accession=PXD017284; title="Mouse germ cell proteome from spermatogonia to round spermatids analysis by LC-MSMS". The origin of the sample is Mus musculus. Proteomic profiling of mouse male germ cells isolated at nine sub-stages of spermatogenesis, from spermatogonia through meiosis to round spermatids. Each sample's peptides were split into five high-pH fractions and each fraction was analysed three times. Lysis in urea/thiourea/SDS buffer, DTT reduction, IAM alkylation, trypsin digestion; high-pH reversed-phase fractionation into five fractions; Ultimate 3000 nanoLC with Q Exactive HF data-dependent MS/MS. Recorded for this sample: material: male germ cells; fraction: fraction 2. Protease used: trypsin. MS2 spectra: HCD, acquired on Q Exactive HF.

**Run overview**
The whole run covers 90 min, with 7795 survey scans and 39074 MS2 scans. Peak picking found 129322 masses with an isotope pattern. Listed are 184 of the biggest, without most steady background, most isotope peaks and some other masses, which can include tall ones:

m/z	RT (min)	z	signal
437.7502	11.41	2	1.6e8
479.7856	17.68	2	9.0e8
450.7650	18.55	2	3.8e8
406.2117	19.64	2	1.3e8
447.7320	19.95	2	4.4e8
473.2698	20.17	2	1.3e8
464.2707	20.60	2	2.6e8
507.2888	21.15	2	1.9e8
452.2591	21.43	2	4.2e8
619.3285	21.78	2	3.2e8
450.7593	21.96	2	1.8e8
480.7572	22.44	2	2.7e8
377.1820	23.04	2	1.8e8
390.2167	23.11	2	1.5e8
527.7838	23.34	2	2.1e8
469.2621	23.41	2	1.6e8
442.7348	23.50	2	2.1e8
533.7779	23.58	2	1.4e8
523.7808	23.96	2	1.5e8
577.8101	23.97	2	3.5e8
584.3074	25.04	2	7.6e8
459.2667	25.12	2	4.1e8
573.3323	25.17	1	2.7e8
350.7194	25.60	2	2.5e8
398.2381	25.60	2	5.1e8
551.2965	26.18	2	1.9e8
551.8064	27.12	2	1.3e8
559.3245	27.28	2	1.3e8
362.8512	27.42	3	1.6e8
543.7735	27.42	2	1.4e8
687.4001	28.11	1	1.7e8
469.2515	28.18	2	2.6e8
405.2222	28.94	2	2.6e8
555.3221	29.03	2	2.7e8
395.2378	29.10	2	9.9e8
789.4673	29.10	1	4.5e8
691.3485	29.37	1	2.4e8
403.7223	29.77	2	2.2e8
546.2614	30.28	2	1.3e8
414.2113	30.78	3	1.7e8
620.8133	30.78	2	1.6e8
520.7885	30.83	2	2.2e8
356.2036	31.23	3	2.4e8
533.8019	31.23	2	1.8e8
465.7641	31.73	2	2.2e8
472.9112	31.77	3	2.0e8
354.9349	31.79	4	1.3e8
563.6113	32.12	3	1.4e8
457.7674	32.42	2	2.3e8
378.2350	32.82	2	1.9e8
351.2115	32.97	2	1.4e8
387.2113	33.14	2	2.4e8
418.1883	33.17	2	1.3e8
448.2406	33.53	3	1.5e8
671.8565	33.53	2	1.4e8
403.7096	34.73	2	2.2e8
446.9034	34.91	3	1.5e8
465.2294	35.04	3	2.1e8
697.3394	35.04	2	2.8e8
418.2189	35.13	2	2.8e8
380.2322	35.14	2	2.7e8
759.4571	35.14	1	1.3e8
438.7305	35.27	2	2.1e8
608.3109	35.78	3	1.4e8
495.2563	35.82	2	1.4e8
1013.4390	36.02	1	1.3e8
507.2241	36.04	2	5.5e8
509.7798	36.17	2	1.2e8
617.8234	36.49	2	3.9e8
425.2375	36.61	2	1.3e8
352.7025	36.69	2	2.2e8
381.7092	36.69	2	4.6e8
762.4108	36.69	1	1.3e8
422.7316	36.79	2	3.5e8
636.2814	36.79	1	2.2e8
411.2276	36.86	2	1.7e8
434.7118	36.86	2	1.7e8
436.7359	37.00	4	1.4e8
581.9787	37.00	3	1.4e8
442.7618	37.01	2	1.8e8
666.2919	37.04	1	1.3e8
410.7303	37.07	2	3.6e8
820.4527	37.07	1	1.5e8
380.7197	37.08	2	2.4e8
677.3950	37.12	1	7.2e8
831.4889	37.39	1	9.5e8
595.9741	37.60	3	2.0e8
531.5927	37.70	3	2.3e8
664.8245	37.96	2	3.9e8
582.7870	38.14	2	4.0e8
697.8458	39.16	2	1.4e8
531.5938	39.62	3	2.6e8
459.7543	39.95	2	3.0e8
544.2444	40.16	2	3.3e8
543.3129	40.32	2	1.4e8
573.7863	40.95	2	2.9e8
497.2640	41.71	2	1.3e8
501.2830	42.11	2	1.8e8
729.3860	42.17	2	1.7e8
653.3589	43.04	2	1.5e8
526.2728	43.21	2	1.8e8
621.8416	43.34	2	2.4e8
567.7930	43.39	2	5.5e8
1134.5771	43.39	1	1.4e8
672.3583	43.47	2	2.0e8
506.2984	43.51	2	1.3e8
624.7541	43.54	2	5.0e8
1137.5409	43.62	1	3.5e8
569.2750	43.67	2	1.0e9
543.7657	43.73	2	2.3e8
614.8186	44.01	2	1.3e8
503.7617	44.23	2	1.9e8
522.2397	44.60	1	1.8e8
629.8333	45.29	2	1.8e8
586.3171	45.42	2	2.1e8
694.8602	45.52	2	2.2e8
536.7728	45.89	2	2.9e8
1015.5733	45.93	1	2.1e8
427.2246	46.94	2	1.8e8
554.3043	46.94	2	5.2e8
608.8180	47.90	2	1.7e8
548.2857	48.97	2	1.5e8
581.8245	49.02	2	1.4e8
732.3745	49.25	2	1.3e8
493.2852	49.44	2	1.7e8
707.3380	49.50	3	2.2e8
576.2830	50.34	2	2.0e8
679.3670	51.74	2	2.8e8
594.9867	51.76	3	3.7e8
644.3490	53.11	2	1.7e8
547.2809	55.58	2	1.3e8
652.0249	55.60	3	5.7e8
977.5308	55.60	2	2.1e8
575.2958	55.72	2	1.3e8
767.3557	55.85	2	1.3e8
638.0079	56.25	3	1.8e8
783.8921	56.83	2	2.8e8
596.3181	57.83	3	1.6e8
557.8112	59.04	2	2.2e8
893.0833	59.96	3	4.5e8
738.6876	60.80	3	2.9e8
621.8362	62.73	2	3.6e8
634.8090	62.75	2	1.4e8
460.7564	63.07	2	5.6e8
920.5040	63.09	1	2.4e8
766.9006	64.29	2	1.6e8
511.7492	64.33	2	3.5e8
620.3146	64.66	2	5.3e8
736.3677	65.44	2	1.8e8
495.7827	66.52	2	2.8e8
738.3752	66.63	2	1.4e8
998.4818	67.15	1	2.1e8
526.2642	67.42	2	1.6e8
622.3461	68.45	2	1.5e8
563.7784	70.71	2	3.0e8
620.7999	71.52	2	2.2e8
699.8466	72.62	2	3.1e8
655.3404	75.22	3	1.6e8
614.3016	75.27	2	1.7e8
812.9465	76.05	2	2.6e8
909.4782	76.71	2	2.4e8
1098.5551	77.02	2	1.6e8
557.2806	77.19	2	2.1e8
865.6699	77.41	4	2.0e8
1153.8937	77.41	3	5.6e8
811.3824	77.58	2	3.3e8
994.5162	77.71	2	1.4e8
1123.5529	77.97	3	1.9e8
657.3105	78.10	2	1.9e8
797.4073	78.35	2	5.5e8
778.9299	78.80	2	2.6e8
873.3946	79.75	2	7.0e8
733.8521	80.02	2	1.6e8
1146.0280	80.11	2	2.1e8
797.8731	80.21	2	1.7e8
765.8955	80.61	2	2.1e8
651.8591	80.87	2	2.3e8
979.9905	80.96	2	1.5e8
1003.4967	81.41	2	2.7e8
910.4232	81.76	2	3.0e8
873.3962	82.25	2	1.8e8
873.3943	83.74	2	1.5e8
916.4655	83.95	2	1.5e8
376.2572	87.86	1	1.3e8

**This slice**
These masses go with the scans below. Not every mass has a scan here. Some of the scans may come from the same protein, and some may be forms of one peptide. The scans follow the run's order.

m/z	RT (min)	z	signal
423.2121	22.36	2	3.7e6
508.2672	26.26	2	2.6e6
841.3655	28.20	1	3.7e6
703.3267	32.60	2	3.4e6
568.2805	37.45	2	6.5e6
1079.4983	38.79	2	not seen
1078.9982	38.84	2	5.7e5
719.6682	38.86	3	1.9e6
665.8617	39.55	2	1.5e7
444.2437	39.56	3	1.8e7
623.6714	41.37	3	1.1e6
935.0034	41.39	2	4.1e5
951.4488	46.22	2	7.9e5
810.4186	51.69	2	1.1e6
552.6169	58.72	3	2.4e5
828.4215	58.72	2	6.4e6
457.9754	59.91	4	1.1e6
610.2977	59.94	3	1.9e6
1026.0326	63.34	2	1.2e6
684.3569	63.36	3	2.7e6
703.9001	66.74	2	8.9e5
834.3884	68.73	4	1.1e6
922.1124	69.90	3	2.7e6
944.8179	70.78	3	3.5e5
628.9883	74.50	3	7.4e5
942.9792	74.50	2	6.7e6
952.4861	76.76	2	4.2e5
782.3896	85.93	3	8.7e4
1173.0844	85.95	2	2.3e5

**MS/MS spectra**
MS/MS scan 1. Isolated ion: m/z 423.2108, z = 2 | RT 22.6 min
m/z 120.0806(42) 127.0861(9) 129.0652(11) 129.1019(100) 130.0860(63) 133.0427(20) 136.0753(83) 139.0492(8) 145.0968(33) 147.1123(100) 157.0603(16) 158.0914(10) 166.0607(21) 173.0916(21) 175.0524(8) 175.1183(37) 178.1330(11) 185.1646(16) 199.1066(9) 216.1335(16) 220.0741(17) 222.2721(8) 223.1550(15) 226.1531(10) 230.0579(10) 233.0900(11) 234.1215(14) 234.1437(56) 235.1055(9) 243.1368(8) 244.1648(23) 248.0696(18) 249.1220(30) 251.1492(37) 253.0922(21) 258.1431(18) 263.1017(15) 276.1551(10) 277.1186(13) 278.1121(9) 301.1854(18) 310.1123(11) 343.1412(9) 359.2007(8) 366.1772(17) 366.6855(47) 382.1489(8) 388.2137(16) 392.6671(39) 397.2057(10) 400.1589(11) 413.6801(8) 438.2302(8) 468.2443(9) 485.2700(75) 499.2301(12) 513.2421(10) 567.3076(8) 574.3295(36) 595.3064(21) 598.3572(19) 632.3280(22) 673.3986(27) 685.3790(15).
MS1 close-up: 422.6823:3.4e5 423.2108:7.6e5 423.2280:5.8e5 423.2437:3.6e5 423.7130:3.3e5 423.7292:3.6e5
Candidates, best first:
1. C(cam)SLPSGPK 99%
Ion assignments:
129.10  y1-H2O
130.09  y1-NH3
133.04  a1
147.11  y1
220.07  a2
226.15  y2-H2O
230.06  b2-H2O
243.14  y5 2+
244.16  y2
248.07  b2
301.19  y3
343.14  b3-H2O
388.21  y4
468.24  y5-NH3
485.27  y5
598.36  y6
685.38  y7

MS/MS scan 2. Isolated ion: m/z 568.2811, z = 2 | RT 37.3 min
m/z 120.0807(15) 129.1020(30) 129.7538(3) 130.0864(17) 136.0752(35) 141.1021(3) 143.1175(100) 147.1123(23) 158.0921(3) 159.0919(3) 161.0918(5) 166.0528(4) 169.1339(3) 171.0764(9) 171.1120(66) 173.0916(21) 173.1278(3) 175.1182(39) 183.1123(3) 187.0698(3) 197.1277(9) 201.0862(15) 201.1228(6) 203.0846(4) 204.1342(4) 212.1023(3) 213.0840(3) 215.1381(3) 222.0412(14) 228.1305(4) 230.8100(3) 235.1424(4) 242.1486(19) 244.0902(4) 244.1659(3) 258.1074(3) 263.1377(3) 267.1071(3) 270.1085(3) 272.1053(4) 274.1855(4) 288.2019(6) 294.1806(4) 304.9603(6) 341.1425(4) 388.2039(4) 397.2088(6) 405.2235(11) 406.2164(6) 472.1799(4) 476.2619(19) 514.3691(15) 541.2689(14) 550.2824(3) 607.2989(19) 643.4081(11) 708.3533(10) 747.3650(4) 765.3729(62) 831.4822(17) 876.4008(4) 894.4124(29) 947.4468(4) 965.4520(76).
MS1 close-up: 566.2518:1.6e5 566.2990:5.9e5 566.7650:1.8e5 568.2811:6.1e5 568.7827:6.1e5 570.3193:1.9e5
Candidates, best first:
1. AVAEGTMAMVR 99%
Ion assignments:
143.12  a2
158.09  y1-NH3
171.11  b2
173.09  int. AE-CO
175.12  y1
187.07  int. EG
201.09  int. AE
203.08  int. MA
242.15  b3
258.11  int. AEG
274.19  y2
388.20  y3-NH3
405.22  y3
476.26  y4
607.30  y5
708.35  y6
747.37  y7-H2O
765.37  y7
876.40  y8-H2O
894.41  y8
947.45  y9-H2O
965.45  y9

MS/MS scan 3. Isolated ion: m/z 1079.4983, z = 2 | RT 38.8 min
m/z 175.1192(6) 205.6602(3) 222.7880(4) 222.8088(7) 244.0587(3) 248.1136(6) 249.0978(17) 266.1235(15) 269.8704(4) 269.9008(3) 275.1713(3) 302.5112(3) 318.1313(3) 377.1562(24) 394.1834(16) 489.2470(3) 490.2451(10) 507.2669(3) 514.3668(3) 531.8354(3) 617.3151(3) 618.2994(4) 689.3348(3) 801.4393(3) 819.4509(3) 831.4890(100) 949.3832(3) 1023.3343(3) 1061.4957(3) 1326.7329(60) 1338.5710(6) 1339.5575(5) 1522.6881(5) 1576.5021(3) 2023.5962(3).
Candidates, best first:
1. QHQIQAIGGC(cam)QQC(cam)EMLQK with an M+1 precursor 90%
Ion assignments:
248.11  b2-H2O
249.10  b2-NH3
266.12  b2
275.17  y2
377.16  b3-NH3
394.18  b3
490.25  b4-NH3
507.27  b4
617.32  b5-H2O
618.30  b5-NH3
689.33  b6-NH3
801.44  b7-H2O
819.45  b7
1338.57  y11
1522.69  y13

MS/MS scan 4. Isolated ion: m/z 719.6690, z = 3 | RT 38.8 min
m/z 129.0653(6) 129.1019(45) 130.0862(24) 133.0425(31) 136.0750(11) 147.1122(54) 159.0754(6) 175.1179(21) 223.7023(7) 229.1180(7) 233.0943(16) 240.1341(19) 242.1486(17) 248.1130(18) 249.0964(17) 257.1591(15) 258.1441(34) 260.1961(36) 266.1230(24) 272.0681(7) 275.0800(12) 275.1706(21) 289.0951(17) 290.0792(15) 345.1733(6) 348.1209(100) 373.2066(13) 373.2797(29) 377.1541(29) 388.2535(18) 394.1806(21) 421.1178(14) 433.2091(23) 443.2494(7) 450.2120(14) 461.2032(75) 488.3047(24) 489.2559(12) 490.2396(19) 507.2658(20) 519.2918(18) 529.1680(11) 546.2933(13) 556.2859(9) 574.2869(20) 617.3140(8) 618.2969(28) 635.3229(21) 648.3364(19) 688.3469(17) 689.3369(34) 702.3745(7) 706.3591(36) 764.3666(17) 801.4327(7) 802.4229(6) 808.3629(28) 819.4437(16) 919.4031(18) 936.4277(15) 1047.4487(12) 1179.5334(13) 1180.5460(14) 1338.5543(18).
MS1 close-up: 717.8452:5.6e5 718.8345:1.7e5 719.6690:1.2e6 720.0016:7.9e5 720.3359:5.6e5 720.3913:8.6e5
Candidates, best first:
1. QHQIQAIGGC(cam)QQC(cam)EMLQK 99%
Ion assignments:
129.10  y1-H2O
130.09  y1-NH3
133.04  imm(C(cam))
147.11  y1
242.15  int. QI
248.11  b2-H2O
249.10  b2-NH3
257.16  y2-H2O
258.14  y2-NH3
266.12  b2
272.07  int. C(cam)E-H2O
275.08  int. GGC(cam)
275.17  y2
289.10  int. C(cam)Q
290.08  int. C(cam)E
345.17  b6-NH3 2+
377.15  b3-NH3
388.25  y3
394.18  b3
421.12  int. C(cam)EM
489.26  b4-H2O
490.24  b4-NH3
507.27  b4
519.29  y4
617.31  b5-H2O
618.30  b5-NH3
635.32  b5
648.34  y5
688.35  b6-H2O
689.34  b6-NH3
706.36  b6
801.43  b7-H2O
802.42  b7-NH3
808.36  y6
819.44  b7
919.40  y7-NH3
936.43  y7
1047.45  y8-NH3
1338.55  y11

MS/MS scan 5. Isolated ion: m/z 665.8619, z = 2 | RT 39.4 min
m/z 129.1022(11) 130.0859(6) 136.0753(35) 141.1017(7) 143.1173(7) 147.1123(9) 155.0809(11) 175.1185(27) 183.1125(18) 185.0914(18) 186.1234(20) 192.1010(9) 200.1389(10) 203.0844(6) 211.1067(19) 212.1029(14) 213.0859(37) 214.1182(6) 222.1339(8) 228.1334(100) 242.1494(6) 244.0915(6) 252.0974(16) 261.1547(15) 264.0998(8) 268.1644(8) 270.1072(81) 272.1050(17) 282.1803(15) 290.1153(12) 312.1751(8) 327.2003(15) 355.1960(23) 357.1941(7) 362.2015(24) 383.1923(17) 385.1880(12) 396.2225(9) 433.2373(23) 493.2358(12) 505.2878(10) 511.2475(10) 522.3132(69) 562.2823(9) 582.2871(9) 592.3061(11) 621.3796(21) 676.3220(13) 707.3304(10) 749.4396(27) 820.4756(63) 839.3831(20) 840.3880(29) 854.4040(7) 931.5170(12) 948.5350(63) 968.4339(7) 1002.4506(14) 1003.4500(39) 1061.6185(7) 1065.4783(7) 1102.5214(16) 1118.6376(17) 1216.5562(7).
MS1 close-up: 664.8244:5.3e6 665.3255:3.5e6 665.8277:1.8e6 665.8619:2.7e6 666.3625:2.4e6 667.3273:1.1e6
Candidates, best first:
1. DPGLQAQVPLHR 99%
Ion assignments:
155.08  int. PG
175.12  y1
185.09  a2
200.14  int. QV-CO
213.09  b2
228.13  int. QV
242.15  int. LQ
252.10  b3-H2O
268.16  int. PGL
270.11  b3
312.18  y2
355.20  a4
383.19  b4
396.22  int. PGLQ
493.24  b5-H2O
505.29  y4-NH3
511.25  b5
522.31  y4
582.29  b6
621.38  y5
749.44  y6
820.48  y7
948.54  y8
1061.62  y9
1118.64  y10

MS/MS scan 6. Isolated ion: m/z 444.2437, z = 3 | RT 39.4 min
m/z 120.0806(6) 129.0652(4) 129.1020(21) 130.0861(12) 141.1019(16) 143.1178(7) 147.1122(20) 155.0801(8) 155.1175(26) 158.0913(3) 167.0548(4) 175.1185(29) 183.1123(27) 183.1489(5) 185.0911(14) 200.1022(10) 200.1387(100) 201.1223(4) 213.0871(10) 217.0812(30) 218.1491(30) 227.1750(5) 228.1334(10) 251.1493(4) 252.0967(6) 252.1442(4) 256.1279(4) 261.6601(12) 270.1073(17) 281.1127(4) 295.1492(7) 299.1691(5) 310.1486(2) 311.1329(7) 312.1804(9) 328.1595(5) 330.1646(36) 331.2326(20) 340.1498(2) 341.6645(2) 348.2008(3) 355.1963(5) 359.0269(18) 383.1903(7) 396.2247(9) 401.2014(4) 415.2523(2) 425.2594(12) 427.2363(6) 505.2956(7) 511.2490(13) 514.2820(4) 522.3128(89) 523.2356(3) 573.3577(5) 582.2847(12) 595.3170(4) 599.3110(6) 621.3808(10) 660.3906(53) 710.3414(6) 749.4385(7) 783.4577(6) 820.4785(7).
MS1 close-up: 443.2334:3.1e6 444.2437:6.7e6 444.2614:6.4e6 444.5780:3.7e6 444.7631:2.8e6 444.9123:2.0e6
Same neutral mass as scan 5, at another charge and at about the same time. Recurring here: scan 5's b5, b6, y1, y2, y4, y5, y6 and y7.
Candidates, best first:
1. DPGLQAQVPLHR 99%
Ion assignments:
158.09  y1-NH3
175.12  y1
185.09  a2
213.09  b2
252.10  b3-H2O
261.66  y4 2+
270.11  b3
295.15  y2-NH3
299.17  int. GLQ
312.18  y2
328.16  int. QAQ
348.20  int. PLH
355.20  a4
383.19  b4
396.22  int. PGLQ
425.26  y3
511.25  b5
522.31  y4
582.28  b6
595.32  int. PGLQAQ
621.38  y5
710.34  b7
749.44  y6
820.48  y7

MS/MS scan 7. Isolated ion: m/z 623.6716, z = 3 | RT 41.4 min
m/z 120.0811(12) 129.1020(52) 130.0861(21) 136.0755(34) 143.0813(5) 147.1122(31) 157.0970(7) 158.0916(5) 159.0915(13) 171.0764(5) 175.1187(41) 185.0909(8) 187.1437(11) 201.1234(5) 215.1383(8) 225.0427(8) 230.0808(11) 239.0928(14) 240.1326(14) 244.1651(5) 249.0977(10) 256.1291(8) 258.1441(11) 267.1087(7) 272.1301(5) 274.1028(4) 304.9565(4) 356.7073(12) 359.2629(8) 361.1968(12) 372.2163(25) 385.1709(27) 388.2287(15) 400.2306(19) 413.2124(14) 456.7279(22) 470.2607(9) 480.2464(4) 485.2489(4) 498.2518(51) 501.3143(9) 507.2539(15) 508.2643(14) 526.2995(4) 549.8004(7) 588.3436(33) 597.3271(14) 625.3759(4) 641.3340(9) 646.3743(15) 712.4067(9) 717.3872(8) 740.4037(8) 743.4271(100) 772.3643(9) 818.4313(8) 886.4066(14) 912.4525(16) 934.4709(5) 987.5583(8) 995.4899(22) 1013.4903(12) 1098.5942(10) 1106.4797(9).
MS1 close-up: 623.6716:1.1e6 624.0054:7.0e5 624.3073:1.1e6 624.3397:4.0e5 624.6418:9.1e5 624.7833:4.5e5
Candidates, best first:
1. KRDPGSVGDTIPSAELVK 99%
Ion assignments:
129.10  y1-H2O
130.09  y1-NH3
147.11  y1
256.13  int. PSA
274.10  int. GDT
359.26  y3
372.22  y7 2+
385.17  int. PSAE
400.23  b3
456.73  b9 2+
498.25  b10-H2O 2+
507.25  b10 2+
641.33  b6
646.37  y6
712.41  a7
740.40  b7
743.43  y7
912.45  b9
995.49  b10-H2O
1013.49  b10

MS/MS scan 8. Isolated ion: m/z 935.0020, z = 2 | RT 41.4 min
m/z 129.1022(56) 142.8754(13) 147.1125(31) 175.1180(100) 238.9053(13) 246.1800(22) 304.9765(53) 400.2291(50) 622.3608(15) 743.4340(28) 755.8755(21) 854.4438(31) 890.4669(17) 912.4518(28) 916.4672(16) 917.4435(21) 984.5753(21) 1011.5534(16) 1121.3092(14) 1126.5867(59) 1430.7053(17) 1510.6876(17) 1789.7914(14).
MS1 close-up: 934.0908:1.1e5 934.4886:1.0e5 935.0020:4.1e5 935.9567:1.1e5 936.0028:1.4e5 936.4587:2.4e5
The same neutral mass as scan 7, in a different charge state and at about the same time. Recurring here: that scan's b3, b9, y1 and y7.
Candidates, best first:
1. KRDPGSVGDTIPSAELVK 90%
Ion assignments:
129.10  y1-H2O
147.11  y1
246.18  y2
400.23  b3
743.43  y7
755.88  b15 2+
912.45  b9
1126.59  b11

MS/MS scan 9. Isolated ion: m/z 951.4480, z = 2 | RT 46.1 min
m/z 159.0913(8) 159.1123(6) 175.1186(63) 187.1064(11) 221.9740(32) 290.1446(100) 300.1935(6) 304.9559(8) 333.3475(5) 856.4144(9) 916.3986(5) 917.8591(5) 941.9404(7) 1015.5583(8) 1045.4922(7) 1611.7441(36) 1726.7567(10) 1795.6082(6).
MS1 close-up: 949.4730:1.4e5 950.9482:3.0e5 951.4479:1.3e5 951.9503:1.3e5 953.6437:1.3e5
Candidates, best first:
1. SVIWGC(cam)EGRPGTPVDDR with an M+1 precursor 90%
Ion assignments:
159.09  imm(W)
159.11  a2
175.12  y1
187.11  b2
290.14  y2
300.19  b3
856.41  y8
941.94  parent-H2O 2+
1045.49  b9
1611.74  b15
1726.76  b16

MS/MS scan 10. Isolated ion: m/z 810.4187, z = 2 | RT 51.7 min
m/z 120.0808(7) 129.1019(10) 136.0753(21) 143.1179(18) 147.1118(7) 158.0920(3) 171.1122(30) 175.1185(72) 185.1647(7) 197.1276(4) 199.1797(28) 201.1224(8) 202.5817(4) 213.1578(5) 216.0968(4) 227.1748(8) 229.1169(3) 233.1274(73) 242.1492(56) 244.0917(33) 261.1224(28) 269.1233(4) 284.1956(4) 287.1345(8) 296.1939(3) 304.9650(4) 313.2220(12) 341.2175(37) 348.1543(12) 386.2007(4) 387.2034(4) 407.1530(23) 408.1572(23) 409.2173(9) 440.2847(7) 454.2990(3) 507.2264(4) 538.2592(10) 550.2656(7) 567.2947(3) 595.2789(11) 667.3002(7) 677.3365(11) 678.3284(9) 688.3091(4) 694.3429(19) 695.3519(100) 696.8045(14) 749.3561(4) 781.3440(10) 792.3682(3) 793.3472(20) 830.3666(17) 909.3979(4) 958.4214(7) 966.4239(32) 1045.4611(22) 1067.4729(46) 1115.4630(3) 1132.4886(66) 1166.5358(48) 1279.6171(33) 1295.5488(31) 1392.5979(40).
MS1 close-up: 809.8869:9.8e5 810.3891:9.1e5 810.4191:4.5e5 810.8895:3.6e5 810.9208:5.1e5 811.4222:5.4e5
Candidates, best first:
1. GIAVIVTGQGEQYER 99%
Ion assignments:
136.08  imm(Y)
143.12  a2
158.09  y1-NH3
171.11  b2
175.12  y1
242.15  b3
284.20  int. IAV
287.13  y2-NH3
313.22  a4
341.22  b4
386.20  int. VTGQ
454.30  b5
595.28  y4
781.34  y6
909.40  y7
966.42  y8
1067.47  y9
1166.54  y10
1279.62  y11
Probable co-eluting peptide: IIPYSSQYEEAYR (2+, m/z 809.89): b2 227.17, y3 409.22, y4 538.26, y5 667.30, y6 830.37, y7 958.42, y8 1045.46, y9 1132.49, y10 1295.55, y11 1392.60

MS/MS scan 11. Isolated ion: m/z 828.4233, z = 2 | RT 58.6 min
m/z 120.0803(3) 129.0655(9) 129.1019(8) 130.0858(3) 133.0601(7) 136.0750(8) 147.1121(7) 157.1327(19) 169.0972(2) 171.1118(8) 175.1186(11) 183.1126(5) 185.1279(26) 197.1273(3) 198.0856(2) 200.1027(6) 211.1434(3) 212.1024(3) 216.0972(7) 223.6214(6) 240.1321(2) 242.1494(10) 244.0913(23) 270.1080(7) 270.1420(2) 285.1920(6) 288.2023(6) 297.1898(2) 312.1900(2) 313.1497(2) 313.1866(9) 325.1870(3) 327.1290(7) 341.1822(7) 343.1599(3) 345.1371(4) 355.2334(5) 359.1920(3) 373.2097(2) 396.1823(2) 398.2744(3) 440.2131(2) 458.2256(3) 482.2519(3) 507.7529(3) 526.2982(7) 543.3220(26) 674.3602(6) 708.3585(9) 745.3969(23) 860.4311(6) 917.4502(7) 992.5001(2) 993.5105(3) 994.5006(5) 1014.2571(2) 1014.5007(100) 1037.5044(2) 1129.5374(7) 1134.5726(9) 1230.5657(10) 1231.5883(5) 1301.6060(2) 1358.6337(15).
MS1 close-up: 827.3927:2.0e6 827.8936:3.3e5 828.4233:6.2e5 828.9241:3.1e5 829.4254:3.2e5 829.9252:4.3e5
Candidates, best first:
1. ALIGATDPGDAMPGTIR 99%
Ion assignments:
129.07  int. GA
157.13  a2
171.11  int. IG
175.12  y1
185.13  b2
242.15  int. IGA
244.09  int. GDA
270.11  int. DPG
288.20  y2
345.14  int. GATD
355.23  b4
507.75  y10 2+
526.30  y5-NH3
543.32  y5
674.36  y6
745.40  y7
860.43  y8
917.45  y9
1014.50  y10
1129.54  y11
1230.57  y12
1301.61  y13
1358.63  y14

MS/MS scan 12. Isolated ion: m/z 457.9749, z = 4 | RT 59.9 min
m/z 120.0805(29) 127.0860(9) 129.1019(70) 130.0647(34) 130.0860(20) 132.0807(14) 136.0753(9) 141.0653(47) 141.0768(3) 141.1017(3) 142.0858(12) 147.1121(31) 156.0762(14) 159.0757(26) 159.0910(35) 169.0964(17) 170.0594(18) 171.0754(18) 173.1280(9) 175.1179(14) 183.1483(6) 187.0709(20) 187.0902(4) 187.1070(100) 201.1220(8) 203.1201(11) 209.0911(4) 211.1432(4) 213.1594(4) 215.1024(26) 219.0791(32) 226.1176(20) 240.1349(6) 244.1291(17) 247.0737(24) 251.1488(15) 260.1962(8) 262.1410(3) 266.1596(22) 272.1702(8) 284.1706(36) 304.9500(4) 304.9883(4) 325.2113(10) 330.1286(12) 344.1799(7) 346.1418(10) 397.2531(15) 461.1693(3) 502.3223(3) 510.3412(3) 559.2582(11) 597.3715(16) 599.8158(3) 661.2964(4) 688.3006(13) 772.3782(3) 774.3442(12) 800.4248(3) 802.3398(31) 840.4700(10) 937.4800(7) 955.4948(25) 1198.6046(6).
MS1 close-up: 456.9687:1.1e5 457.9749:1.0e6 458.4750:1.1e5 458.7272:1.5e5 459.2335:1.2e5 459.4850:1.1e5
Candidates, best first:
1. ADVDMVDKN(deam)GWSLLHK 99%
Ion assignments:
129.10  y1-H2O
130.09  y1-NH3
147.11  y1
159.08  a2
159.09  imm(W)
187.07  b2
266.16  y2-H2O
284.17  y2
330.13  int. DVD
346.14  int. VDM
397.25  y3
461.17  int. DVDM
510.34  y4
597.37  y5
599.82  y10 2+
772.38  y13 2+
840.47  y7
937.48  y8-H2O
955.49  y8
1198.60  y10

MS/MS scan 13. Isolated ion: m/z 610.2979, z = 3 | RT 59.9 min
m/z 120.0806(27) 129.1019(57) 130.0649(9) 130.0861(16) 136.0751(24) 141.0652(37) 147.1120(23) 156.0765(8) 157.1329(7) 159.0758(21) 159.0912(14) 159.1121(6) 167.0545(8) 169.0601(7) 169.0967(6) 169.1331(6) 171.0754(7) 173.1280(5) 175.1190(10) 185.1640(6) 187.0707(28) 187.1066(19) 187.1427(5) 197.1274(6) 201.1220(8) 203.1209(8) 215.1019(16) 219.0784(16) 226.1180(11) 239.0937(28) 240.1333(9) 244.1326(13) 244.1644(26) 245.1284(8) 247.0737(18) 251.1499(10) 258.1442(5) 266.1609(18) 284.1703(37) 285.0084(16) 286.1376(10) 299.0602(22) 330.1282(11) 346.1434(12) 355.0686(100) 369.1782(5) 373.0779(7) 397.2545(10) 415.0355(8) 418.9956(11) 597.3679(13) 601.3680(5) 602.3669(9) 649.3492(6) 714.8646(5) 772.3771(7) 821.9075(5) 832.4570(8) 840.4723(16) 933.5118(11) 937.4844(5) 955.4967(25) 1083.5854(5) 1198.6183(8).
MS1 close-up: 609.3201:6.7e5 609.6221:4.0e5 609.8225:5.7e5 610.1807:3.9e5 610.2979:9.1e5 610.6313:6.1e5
The same neutral mass as scan 12, at another charge and at about the same time. Shared peaks include scan 12's y1, y2, y3, y5, y7, y8, y10 and y13 2+.
Candidates, best first:
1. ADVDMVDKN(deam)GWSLLHK 99%
Ion assignments:
129.10  y1-H2O
130.09  y1-NH3
147.11  y1
159.08  a2
159.09  imm(W)
169.06  b2-H2O
187.07  b2
258.14  a3
266.16  y2-H2O
284.17  y2
286.14  b3
330.13  int. DVD
346.14  int. VDM
397.25  y3
597.37  y5
649.35  y11 2+
714.86  y12 2+
772.38  y13 2+
821.91  y14 2+
840.47  y7
937.48  y8-H2O
955.50  y8
1083.59  y9
1198.62  y10

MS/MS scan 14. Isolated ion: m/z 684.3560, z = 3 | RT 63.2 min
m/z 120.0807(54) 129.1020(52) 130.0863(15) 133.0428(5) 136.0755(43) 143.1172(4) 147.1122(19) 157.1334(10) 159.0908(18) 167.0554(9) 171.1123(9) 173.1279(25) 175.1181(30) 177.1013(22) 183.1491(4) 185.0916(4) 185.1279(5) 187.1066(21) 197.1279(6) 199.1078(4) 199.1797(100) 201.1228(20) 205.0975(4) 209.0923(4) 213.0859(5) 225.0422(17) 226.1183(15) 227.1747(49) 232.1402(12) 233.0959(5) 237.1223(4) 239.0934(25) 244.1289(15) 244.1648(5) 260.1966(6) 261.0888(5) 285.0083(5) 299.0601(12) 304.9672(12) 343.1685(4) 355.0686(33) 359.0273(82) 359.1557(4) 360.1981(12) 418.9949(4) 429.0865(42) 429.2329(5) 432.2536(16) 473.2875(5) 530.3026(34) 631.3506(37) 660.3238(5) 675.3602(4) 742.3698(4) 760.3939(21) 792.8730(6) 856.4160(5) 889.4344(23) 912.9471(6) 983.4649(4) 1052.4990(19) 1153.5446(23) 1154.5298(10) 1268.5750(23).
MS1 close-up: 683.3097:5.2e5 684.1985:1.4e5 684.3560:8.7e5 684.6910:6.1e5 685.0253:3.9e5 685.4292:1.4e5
Candidates, best first:
1. LILSLDKDTYEETGLQGR 99%
Ion assignments:
136.08  imm(Y)
143.12  int. GL-CO
171.11  int. GL
173.13  int. LS-CO
175.12  y1
199.18  a2
201.12  int. LS
227.17  b2
232.14  y2
244.13  int. DK
343.17  y3-NH3
359.16  int. DKD
360.20  y3
429.23  int. LSLD
530.30  y5
631.35  y6
760.39  y7
856.42  y15 2+
889.43  y8
912.95  y16 2+
1052.50  y9
1153.54  y10
1268.58  y11

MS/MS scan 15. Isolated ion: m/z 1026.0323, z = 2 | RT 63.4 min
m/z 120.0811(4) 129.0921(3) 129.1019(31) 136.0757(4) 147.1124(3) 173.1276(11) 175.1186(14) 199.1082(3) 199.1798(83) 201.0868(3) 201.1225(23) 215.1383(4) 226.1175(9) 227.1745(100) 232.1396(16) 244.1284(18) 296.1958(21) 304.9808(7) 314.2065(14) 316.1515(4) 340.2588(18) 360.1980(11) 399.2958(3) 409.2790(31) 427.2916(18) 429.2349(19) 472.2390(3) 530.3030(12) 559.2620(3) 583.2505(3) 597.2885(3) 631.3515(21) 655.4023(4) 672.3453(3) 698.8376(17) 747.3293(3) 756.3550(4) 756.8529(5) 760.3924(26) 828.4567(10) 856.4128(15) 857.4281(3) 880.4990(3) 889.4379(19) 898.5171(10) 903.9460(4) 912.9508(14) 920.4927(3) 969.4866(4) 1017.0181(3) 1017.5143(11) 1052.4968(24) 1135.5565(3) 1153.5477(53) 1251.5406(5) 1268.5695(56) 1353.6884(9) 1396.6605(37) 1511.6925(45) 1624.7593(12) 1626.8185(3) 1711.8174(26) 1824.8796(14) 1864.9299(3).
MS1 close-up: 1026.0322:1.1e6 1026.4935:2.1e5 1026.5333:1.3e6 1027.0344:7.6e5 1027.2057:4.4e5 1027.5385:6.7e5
Same neutral mass as scan 14, in a different charge state and at about the same time. Recurring here: scan 14's y6, y7, y8, y9, y10, y11, y15 2+ and y16 2+.
Candidates, best first:
1. LILSLDKDTYEETGLQGR 99%
Ion assignments:
136.08  imm(Y)
173.13  int. LS-CO
175.12  y1
199.18  a2
201.12  int. LS
227.17  b2
232.14  y2
244.13  int. DK
296.20  int. ILS-H2O
314.21  int. ILS
316.15  int. SLD
340.26  b3
360.20  y3
399.30  a4
409.28  b4-H2O
427.29  b4
429.23  int. LSLD
472.24  int. LDKD
530.30  y5
631.35  y6
655.40  b6
698.84  y12 2+
756.36  y13 2+
756.85  y13 2+ 13C
760.39  y7
856.41  y15 2+
889.44  y8
898.52  b8
903.95  y16-H2O 2+
912.95  y16 2+
969.49  y17 2+
1017.02  parent-H2O 2+
1017.51  parent-NH3 2+
1052.50  y9
1153.55  y10
1251.54  y11-NH3
1268.57  y11
1396.66  y12
1511.69  y13
1624.76  y14
1711.82  y15
1824.88  y16

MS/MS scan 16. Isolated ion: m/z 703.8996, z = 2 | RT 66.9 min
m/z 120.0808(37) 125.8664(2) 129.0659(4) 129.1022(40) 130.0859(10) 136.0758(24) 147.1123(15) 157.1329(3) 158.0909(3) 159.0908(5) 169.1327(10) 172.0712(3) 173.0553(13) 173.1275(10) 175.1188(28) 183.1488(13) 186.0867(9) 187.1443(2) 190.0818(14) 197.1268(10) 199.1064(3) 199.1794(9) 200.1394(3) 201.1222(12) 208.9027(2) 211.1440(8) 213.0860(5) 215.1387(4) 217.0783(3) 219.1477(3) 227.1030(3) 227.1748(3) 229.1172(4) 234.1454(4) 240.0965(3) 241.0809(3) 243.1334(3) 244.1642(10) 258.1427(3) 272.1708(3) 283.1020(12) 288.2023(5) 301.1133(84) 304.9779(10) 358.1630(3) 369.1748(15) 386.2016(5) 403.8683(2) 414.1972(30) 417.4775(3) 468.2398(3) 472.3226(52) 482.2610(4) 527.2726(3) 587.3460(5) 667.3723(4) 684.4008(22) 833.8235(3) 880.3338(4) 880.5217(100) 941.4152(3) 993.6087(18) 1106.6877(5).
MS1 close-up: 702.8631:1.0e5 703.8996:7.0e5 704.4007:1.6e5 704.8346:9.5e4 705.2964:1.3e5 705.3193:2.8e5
Candidates, best first:
1. DGQILPVPN(deam)VVVR 98%
Ion assignments:
158.09  y1-NH3
169.13  int. PV-CO
173.06  b2
175.12  y1
183.15  int. LP-CO
186.09  int. GQ
197.13  int. PV
199.18  int. IL-CO
211.14  int. LP
213.09  int. PN(deam)
227.17  int. IL
283.10  b3-H2O
301.11  b3
386.20  a4
414.20  b4
472.32  y4
587.35  y5
667.37  y6-NH3
684.40  y6
880.52  y8
993.61  y9
1106.69  y10

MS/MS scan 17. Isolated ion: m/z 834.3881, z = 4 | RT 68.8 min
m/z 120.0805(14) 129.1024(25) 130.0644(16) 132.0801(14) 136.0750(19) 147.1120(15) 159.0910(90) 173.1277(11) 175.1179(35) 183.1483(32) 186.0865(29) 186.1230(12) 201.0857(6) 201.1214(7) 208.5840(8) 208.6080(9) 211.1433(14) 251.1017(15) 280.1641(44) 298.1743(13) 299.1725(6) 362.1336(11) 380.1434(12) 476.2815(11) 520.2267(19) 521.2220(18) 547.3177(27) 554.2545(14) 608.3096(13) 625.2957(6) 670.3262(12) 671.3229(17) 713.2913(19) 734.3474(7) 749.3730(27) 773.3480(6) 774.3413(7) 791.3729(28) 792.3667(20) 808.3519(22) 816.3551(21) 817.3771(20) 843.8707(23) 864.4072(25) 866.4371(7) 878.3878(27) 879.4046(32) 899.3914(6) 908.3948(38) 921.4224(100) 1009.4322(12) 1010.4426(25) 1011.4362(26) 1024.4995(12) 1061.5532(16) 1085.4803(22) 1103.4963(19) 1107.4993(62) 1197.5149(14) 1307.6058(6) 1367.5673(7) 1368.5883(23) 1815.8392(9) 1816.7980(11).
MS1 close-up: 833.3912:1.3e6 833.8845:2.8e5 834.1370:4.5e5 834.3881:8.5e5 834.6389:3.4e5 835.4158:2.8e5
Candidates, best first:
1. EAWGIHGHQSPPSC(cam)AAEPISIWGDSDASTLR with an M+2 precursor 90%
Ion assignments:
159.09  imm(W)
173.13  int. IS-CO
175.12  y1
183.15  int. PI-CO
186.12  y3-H2O 2+
201.09  b2
201.12  int. IS
211.14  int. PI
280.16  int. PIS-H2O
298.17  int. PIS
476.28  y4
547.32  y5
554.25  y10 2+
749.37  y7
808.35  b15 2+
843.87  b16 2+
864.41  y8
899.39  b17-H2O 2+
908.39  b17 2+
921.42  y9
1085.48  b10-H2O
1103.50  b10
1107.50  y10
1307.61  y12

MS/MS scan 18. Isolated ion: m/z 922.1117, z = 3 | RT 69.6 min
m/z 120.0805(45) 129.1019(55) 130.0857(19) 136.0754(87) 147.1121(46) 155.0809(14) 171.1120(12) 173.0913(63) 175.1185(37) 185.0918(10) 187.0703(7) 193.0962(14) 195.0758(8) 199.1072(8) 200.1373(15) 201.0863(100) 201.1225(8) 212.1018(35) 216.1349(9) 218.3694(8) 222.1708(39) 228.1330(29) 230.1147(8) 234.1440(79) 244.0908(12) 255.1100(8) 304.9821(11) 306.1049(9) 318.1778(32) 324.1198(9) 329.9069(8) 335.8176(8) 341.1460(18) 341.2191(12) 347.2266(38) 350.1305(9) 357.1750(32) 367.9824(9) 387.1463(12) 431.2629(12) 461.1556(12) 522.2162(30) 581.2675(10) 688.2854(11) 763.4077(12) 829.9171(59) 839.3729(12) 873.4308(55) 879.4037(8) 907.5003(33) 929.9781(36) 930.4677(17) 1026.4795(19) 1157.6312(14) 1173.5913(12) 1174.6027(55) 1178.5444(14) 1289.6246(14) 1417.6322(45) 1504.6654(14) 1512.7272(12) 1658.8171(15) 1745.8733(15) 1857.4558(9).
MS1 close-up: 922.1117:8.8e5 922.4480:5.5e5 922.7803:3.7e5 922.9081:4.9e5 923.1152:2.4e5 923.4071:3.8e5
Candidates, best first:
1. AEEGYENLLSPSDM(ox)AHIKSDTLISK 90%
Ion assignments:
129.10  y1-H2O
130.09  y1-NH3
136.08  imm(Y)
147.11  y1
173.09  a2
185.09  int. SP
187.07  int. EG
200.14  int. NL-CO
201.09  b2
201.12  int. LS
216.13  y2-H2O
228.13  int. NL
234.14  y2
244.09  int. EN
341.22  int. NLL
347.23  y3
350.13  int. EGY
357.18  int. ENL
387.15  b4
763.41  y7
829.92  y15 2+
873.43  y16 2+
929.98  y17 2+
1658.82  y15
1745.87  y16

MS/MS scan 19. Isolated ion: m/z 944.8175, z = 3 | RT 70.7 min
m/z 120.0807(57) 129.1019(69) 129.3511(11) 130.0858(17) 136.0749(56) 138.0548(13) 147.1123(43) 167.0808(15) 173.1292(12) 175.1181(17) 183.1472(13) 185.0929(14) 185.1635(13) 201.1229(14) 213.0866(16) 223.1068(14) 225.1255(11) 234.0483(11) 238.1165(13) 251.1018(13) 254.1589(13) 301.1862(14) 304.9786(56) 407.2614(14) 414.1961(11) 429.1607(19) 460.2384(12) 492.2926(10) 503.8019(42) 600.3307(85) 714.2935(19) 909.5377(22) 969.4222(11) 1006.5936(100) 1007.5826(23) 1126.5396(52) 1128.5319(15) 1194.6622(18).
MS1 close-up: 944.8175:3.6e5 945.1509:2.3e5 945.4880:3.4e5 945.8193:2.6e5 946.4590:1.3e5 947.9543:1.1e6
Candidates, best first:
1. SPDEPSTPGTVVSSPSISTPPIVPDIQK 90%
Ion assignments:
129.10  y1-H2O
130.09  y1-NH3
147.11  y1
167.08  b2-H2O
173.13  int. TV-CO
185.09  b2
201.12  int. TV
213.09  int. PD
407.26  int. PPIV
429.16  b4
503.80  y9 2+
600.33  y5
714.29  b7
909.54  y8
969.42  b10
1006.59  y9
1194.66  y11

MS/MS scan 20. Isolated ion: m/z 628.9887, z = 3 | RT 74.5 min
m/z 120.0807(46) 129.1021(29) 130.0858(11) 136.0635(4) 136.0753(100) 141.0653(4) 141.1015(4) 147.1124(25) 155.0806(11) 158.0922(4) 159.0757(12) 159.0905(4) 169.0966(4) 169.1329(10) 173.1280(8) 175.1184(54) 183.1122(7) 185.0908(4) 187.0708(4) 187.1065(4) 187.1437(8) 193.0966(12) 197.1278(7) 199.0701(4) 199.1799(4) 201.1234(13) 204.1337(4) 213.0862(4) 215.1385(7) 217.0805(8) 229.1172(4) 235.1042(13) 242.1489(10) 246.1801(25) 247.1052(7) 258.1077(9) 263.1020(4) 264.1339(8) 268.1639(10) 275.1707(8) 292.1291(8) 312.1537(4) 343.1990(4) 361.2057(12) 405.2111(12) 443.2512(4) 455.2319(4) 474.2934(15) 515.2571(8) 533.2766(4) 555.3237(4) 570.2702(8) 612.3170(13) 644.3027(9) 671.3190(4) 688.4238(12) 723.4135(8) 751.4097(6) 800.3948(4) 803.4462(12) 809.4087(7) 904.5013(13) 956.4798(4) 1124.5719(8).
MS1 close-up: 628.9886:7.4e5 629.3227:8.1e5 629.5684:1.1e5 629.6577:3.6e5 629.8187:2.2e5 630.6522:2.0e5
Candidates, best first:
1. QYLQEVGYTDTILDVK 99%
Ion assignments:
129.10  y1-H2O
130.09  y1-NH3
136.08  imm(Y)
147.11  y1
187.14  int. TI-CO
197.13  int. TI-H2O
199.07  int. TD-H2O
201.12  int. EV-CO
215.14  int. TI
217.08  int. TD
229.12  int. EV
242.15  int. LQ
246.18  y2
258.11  int. QE
264.13  a2
292.13  b2
343.20  y3-H2O
361.21  y3
405.21  b3
443.25  int. DTIL
474.29  y4
515.26  b4-H2O
533.28  b4
644.30  b5-H2O
688.42  y6
800.39  b7-H2O
803.45  y7
904.50  y8
1124.57  y10

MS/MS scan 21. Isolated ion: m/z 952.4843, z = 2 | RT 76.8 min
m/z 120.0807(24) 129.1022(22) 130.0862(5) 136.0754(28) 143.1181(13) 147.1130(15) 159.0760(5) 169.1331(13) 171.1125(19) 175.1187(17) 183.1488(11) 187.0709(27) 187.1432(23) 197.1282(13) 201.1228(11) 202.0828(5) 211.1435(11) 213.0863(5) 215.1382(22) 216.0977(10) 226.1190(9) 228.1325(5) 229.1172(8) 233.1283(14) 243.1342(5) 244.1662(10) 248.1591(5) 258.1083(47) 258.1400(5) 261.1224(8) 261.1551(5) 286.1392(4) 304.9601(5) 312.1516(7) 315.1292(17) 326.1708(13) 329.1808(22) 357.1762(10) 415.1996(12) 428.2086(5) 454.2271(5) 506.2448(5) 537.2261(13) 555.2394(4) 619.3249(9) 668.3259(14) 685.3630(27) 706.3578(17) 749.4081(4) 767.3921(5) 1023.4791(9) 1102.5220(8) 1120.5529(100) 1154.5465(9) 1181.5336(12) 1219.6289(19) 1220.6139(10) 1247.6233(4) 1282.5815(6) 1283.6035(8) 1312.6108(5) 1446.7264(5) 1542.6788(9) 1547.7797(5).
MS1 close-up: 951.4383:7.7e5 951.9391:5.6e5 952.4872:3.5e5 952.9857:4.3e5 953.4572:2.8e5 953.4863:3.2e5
Candidates, best first:
1. GEAVTNLVPSMVSLEETK 99%
Ion assignments:
129.10  y1-H2O
130.09  y1-NH3
147.11  y1
159.08  a2
187.07  b2
248.16  y2
258.11  b3
329.18  a4
357.18  b4
415.20  int. VPSM
506.24  y4
555.24  b6-NH3
619.32  y5
668.33  b7-NH3
685.36  b7
706.36  y6
767.39  b8-NH3
1120.55  y10
1219.63  y11
1446.73  y13
1547.78  y14

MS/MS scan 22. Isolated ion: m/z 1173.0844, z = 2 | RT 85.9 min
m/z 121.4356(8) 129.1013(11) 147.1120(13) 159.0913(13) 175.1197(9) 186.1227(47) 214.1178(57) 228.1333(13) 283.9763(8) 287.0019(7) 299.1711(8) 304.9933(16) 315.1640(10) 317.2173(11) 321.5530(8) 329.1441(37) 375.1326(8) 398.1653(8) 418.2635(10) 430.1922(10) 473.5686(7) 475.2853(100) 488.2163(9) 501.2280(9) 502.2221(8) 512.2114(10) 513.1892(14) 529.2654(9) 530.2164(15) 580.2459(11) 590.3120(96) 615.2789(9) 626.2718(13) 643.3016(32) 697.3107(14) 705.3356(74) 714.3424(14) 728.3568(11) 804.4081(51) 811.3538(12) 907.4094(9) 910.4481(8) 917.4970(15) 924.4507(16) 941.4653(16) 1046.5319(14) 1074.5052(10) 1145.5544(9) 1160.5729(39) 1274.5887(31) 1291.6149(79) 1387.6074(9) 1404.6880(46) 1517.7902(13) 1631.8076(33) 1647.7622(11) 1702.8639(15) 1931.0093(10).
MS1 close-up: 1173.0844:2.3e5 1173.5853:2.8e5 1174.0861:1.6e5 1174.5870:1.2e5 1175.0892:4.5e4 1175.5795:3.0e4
Candidates, best first:
1. NVDSNLANLIMNEIVDN(deam)GTAVK 99%
Ion assignments:
129.10  y1-H2O
147.11  y1
186.12  a2
214.12  b2
228.13  int. NL
299.17  int. NLA
315.16  int. SNL
317.22  y3
329.14  b3
375.13  int. MNE
398.17  b4-H2O
418.26  y4
430.19  int. DSNL
475.29  y5
488.22  int. IMNE
502.22  a5
512.21  b5-H2O
513.19  b5-NH3
530.22  b5
590.31  y6
626.27  b6-NH3
643.30  b6
697.31  b7-NH3
705.34  y7
714.34  b7
804.41  y8
811.35  b8-NH3
917.50  y9
941.47  b9
1046.53  y10
1160.57  y11
1274.59  y12-NH3
1291.61  y12
1404.69  y13
1517.79  y14
1702.86  y16

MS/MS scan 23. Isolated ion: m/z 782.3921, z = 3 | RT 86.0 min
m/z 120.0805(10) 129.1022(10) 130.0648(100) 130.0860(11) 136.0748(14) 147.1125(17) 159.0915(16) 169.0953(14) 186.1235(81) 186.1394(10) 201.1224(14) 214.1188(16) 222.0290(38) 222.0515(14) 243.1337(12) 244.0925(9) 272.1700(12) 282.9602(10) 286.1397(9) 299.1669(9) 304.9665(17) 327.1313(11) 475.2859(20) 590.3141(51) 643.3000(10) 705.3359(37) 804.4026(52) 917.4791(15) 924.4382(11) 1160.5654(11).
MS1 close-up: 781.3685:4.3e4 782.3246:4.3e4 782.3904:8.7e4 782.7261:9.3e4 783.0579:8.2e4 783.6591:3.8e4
Same neutral mass as scan 22, in a different charge state and at about the same time. Recurring here: that scan's b6, y1, y5, y6, y7, y8, y9 and y11.
Candidates, best first:
1. NVDSNLANLIMNEIVDN(deam)GTAVK 90%
Ion assignments:
129.10  y1-H2O
130.09  y1-NH3
147.11  y1
186.12  a2
201.12  y4-NH3 2+
214.12  b2
243.13  int. EI
244.09  int. NE
299.17  int. NLA
475.29  y5
590.31  y6
643.30  b6
705.34  y7
804.40  y8
917.48  y9
924.44  b9-NH3
1160.57  y11

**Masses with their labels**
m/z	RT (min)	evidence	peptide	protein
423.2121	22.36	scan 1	C(cam)SLPSGPK	Predicted gene 4779 (A0A1B0GR91)
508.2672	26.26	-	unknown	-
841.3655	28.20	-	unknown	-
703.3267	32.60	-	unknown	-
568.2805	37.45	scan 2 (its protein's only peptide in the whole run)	AVAEGTMAMVR	H2bw2 (rests on one peptide)
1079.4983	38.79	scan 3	QHQIQAIGGC(cam)QQC(cam)EMLQK with an M+1 precursor	Predicted gene 4779 (A0A1B0GR91)
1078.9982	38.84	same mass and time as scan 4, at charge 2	QHQIQAIGGC(cam)QQC(cam)EMLQK	Predicted gene 4779 (A0A1B0GR91)
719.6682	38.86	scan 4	QHQIQAIGGC(cam)QQC(cam)EMLQK	Predicted gene 4779 (A0A1B0GR91)
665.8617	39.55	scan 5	DPGLQAQVPLHR	Predicted gene 4779 (A0A1B0GR91)
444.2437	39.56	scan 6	DPGLQAQVPLHR	Predicted gene 4779 (A0A1B0GR91)
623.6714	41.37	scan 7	KRDPGSVGDTIPSAELVK	Psme4
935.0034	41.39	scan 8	KRDPGSVGDTIPSAELVK	Psme4
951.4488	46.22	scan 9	SVIWGC(cam)EGRPGTPVDDR with an M+1 precursor	Predicted gene 4779 (A0A1B0GR91)
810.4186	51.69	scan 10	GIAVIVTGQGEQYER	Spast
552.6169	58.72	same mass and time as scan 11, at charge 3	ALIGATDPGDAMPGTIR	Nme3
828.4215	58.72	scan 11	ALIGATDPGDAMPGTIR	Nme3
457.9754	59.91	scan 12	ADVDMVDKN(deam)GWSLLHK	Ankfy1
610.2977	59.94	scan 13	ADVDMVDKN(deam)GWSLLHK	Ankfy1
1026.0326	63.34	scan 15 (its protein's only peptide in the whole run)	LILSLDKDTYEETGLQGR	Rpp40 (rests on one peptide)
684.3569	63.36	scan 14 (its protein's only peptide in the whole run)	LILSLDKDTYEETGLQGR	Rpp40 (rests on one peptide)
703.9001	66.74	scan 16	DGQILPVPN(deam)VVVR	Rcc2
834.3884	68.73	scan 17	EAWGIHGHQSPPSC(cam)AAEPISIWGDSDASTLR with an M+2 precursor	Predicted gene 4779 (A0A1B0GR91)
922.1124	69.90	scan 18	AEEGYENLLSPSDM(ox)AHIKSDTLISK	Lrpap1
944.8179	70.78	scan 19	SPDEPSTPGTVVSSPSISTPPIVPDIQK	Pcf11
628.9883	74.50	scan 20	QYLQEVGYTDTILDVK	Strn
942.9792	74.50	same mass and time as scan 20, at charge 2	QYLQEVGYTDTILDVK	Strn
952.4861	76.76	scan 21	GEAVTNLVPSMVSLEETK	Psme4
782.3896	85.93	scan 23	NVDSNLANLIMNEIVDN(deam)GTAVK	Spast
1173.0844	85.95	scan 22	NVDSNLANLIMNEIVDN(deam)GTAVK	Spast

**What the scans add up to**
- Scans 1, 3, 4, 5, 6, 9 and 17: 5 peptides of Predicted gene 4779 (Gm4779, A0A1B0GR91). These scans cover residues 68-84, 109-139, 409-416, 447-458 and 522-539 of its 561 residues.
- Scans 7, 8 and 21: 2 peptides of Proteasome activator complex subunit 4 (Psme4, Q5SSW2). These scans cover residues 833-850 and 1741-1758 of its 1843 residues.
- Scans 10, 22 and 23: 2 peptides of Spastin (Spast, Q9QYY8). These scans cover residues 157-171 and 317-338 of its 614 residues.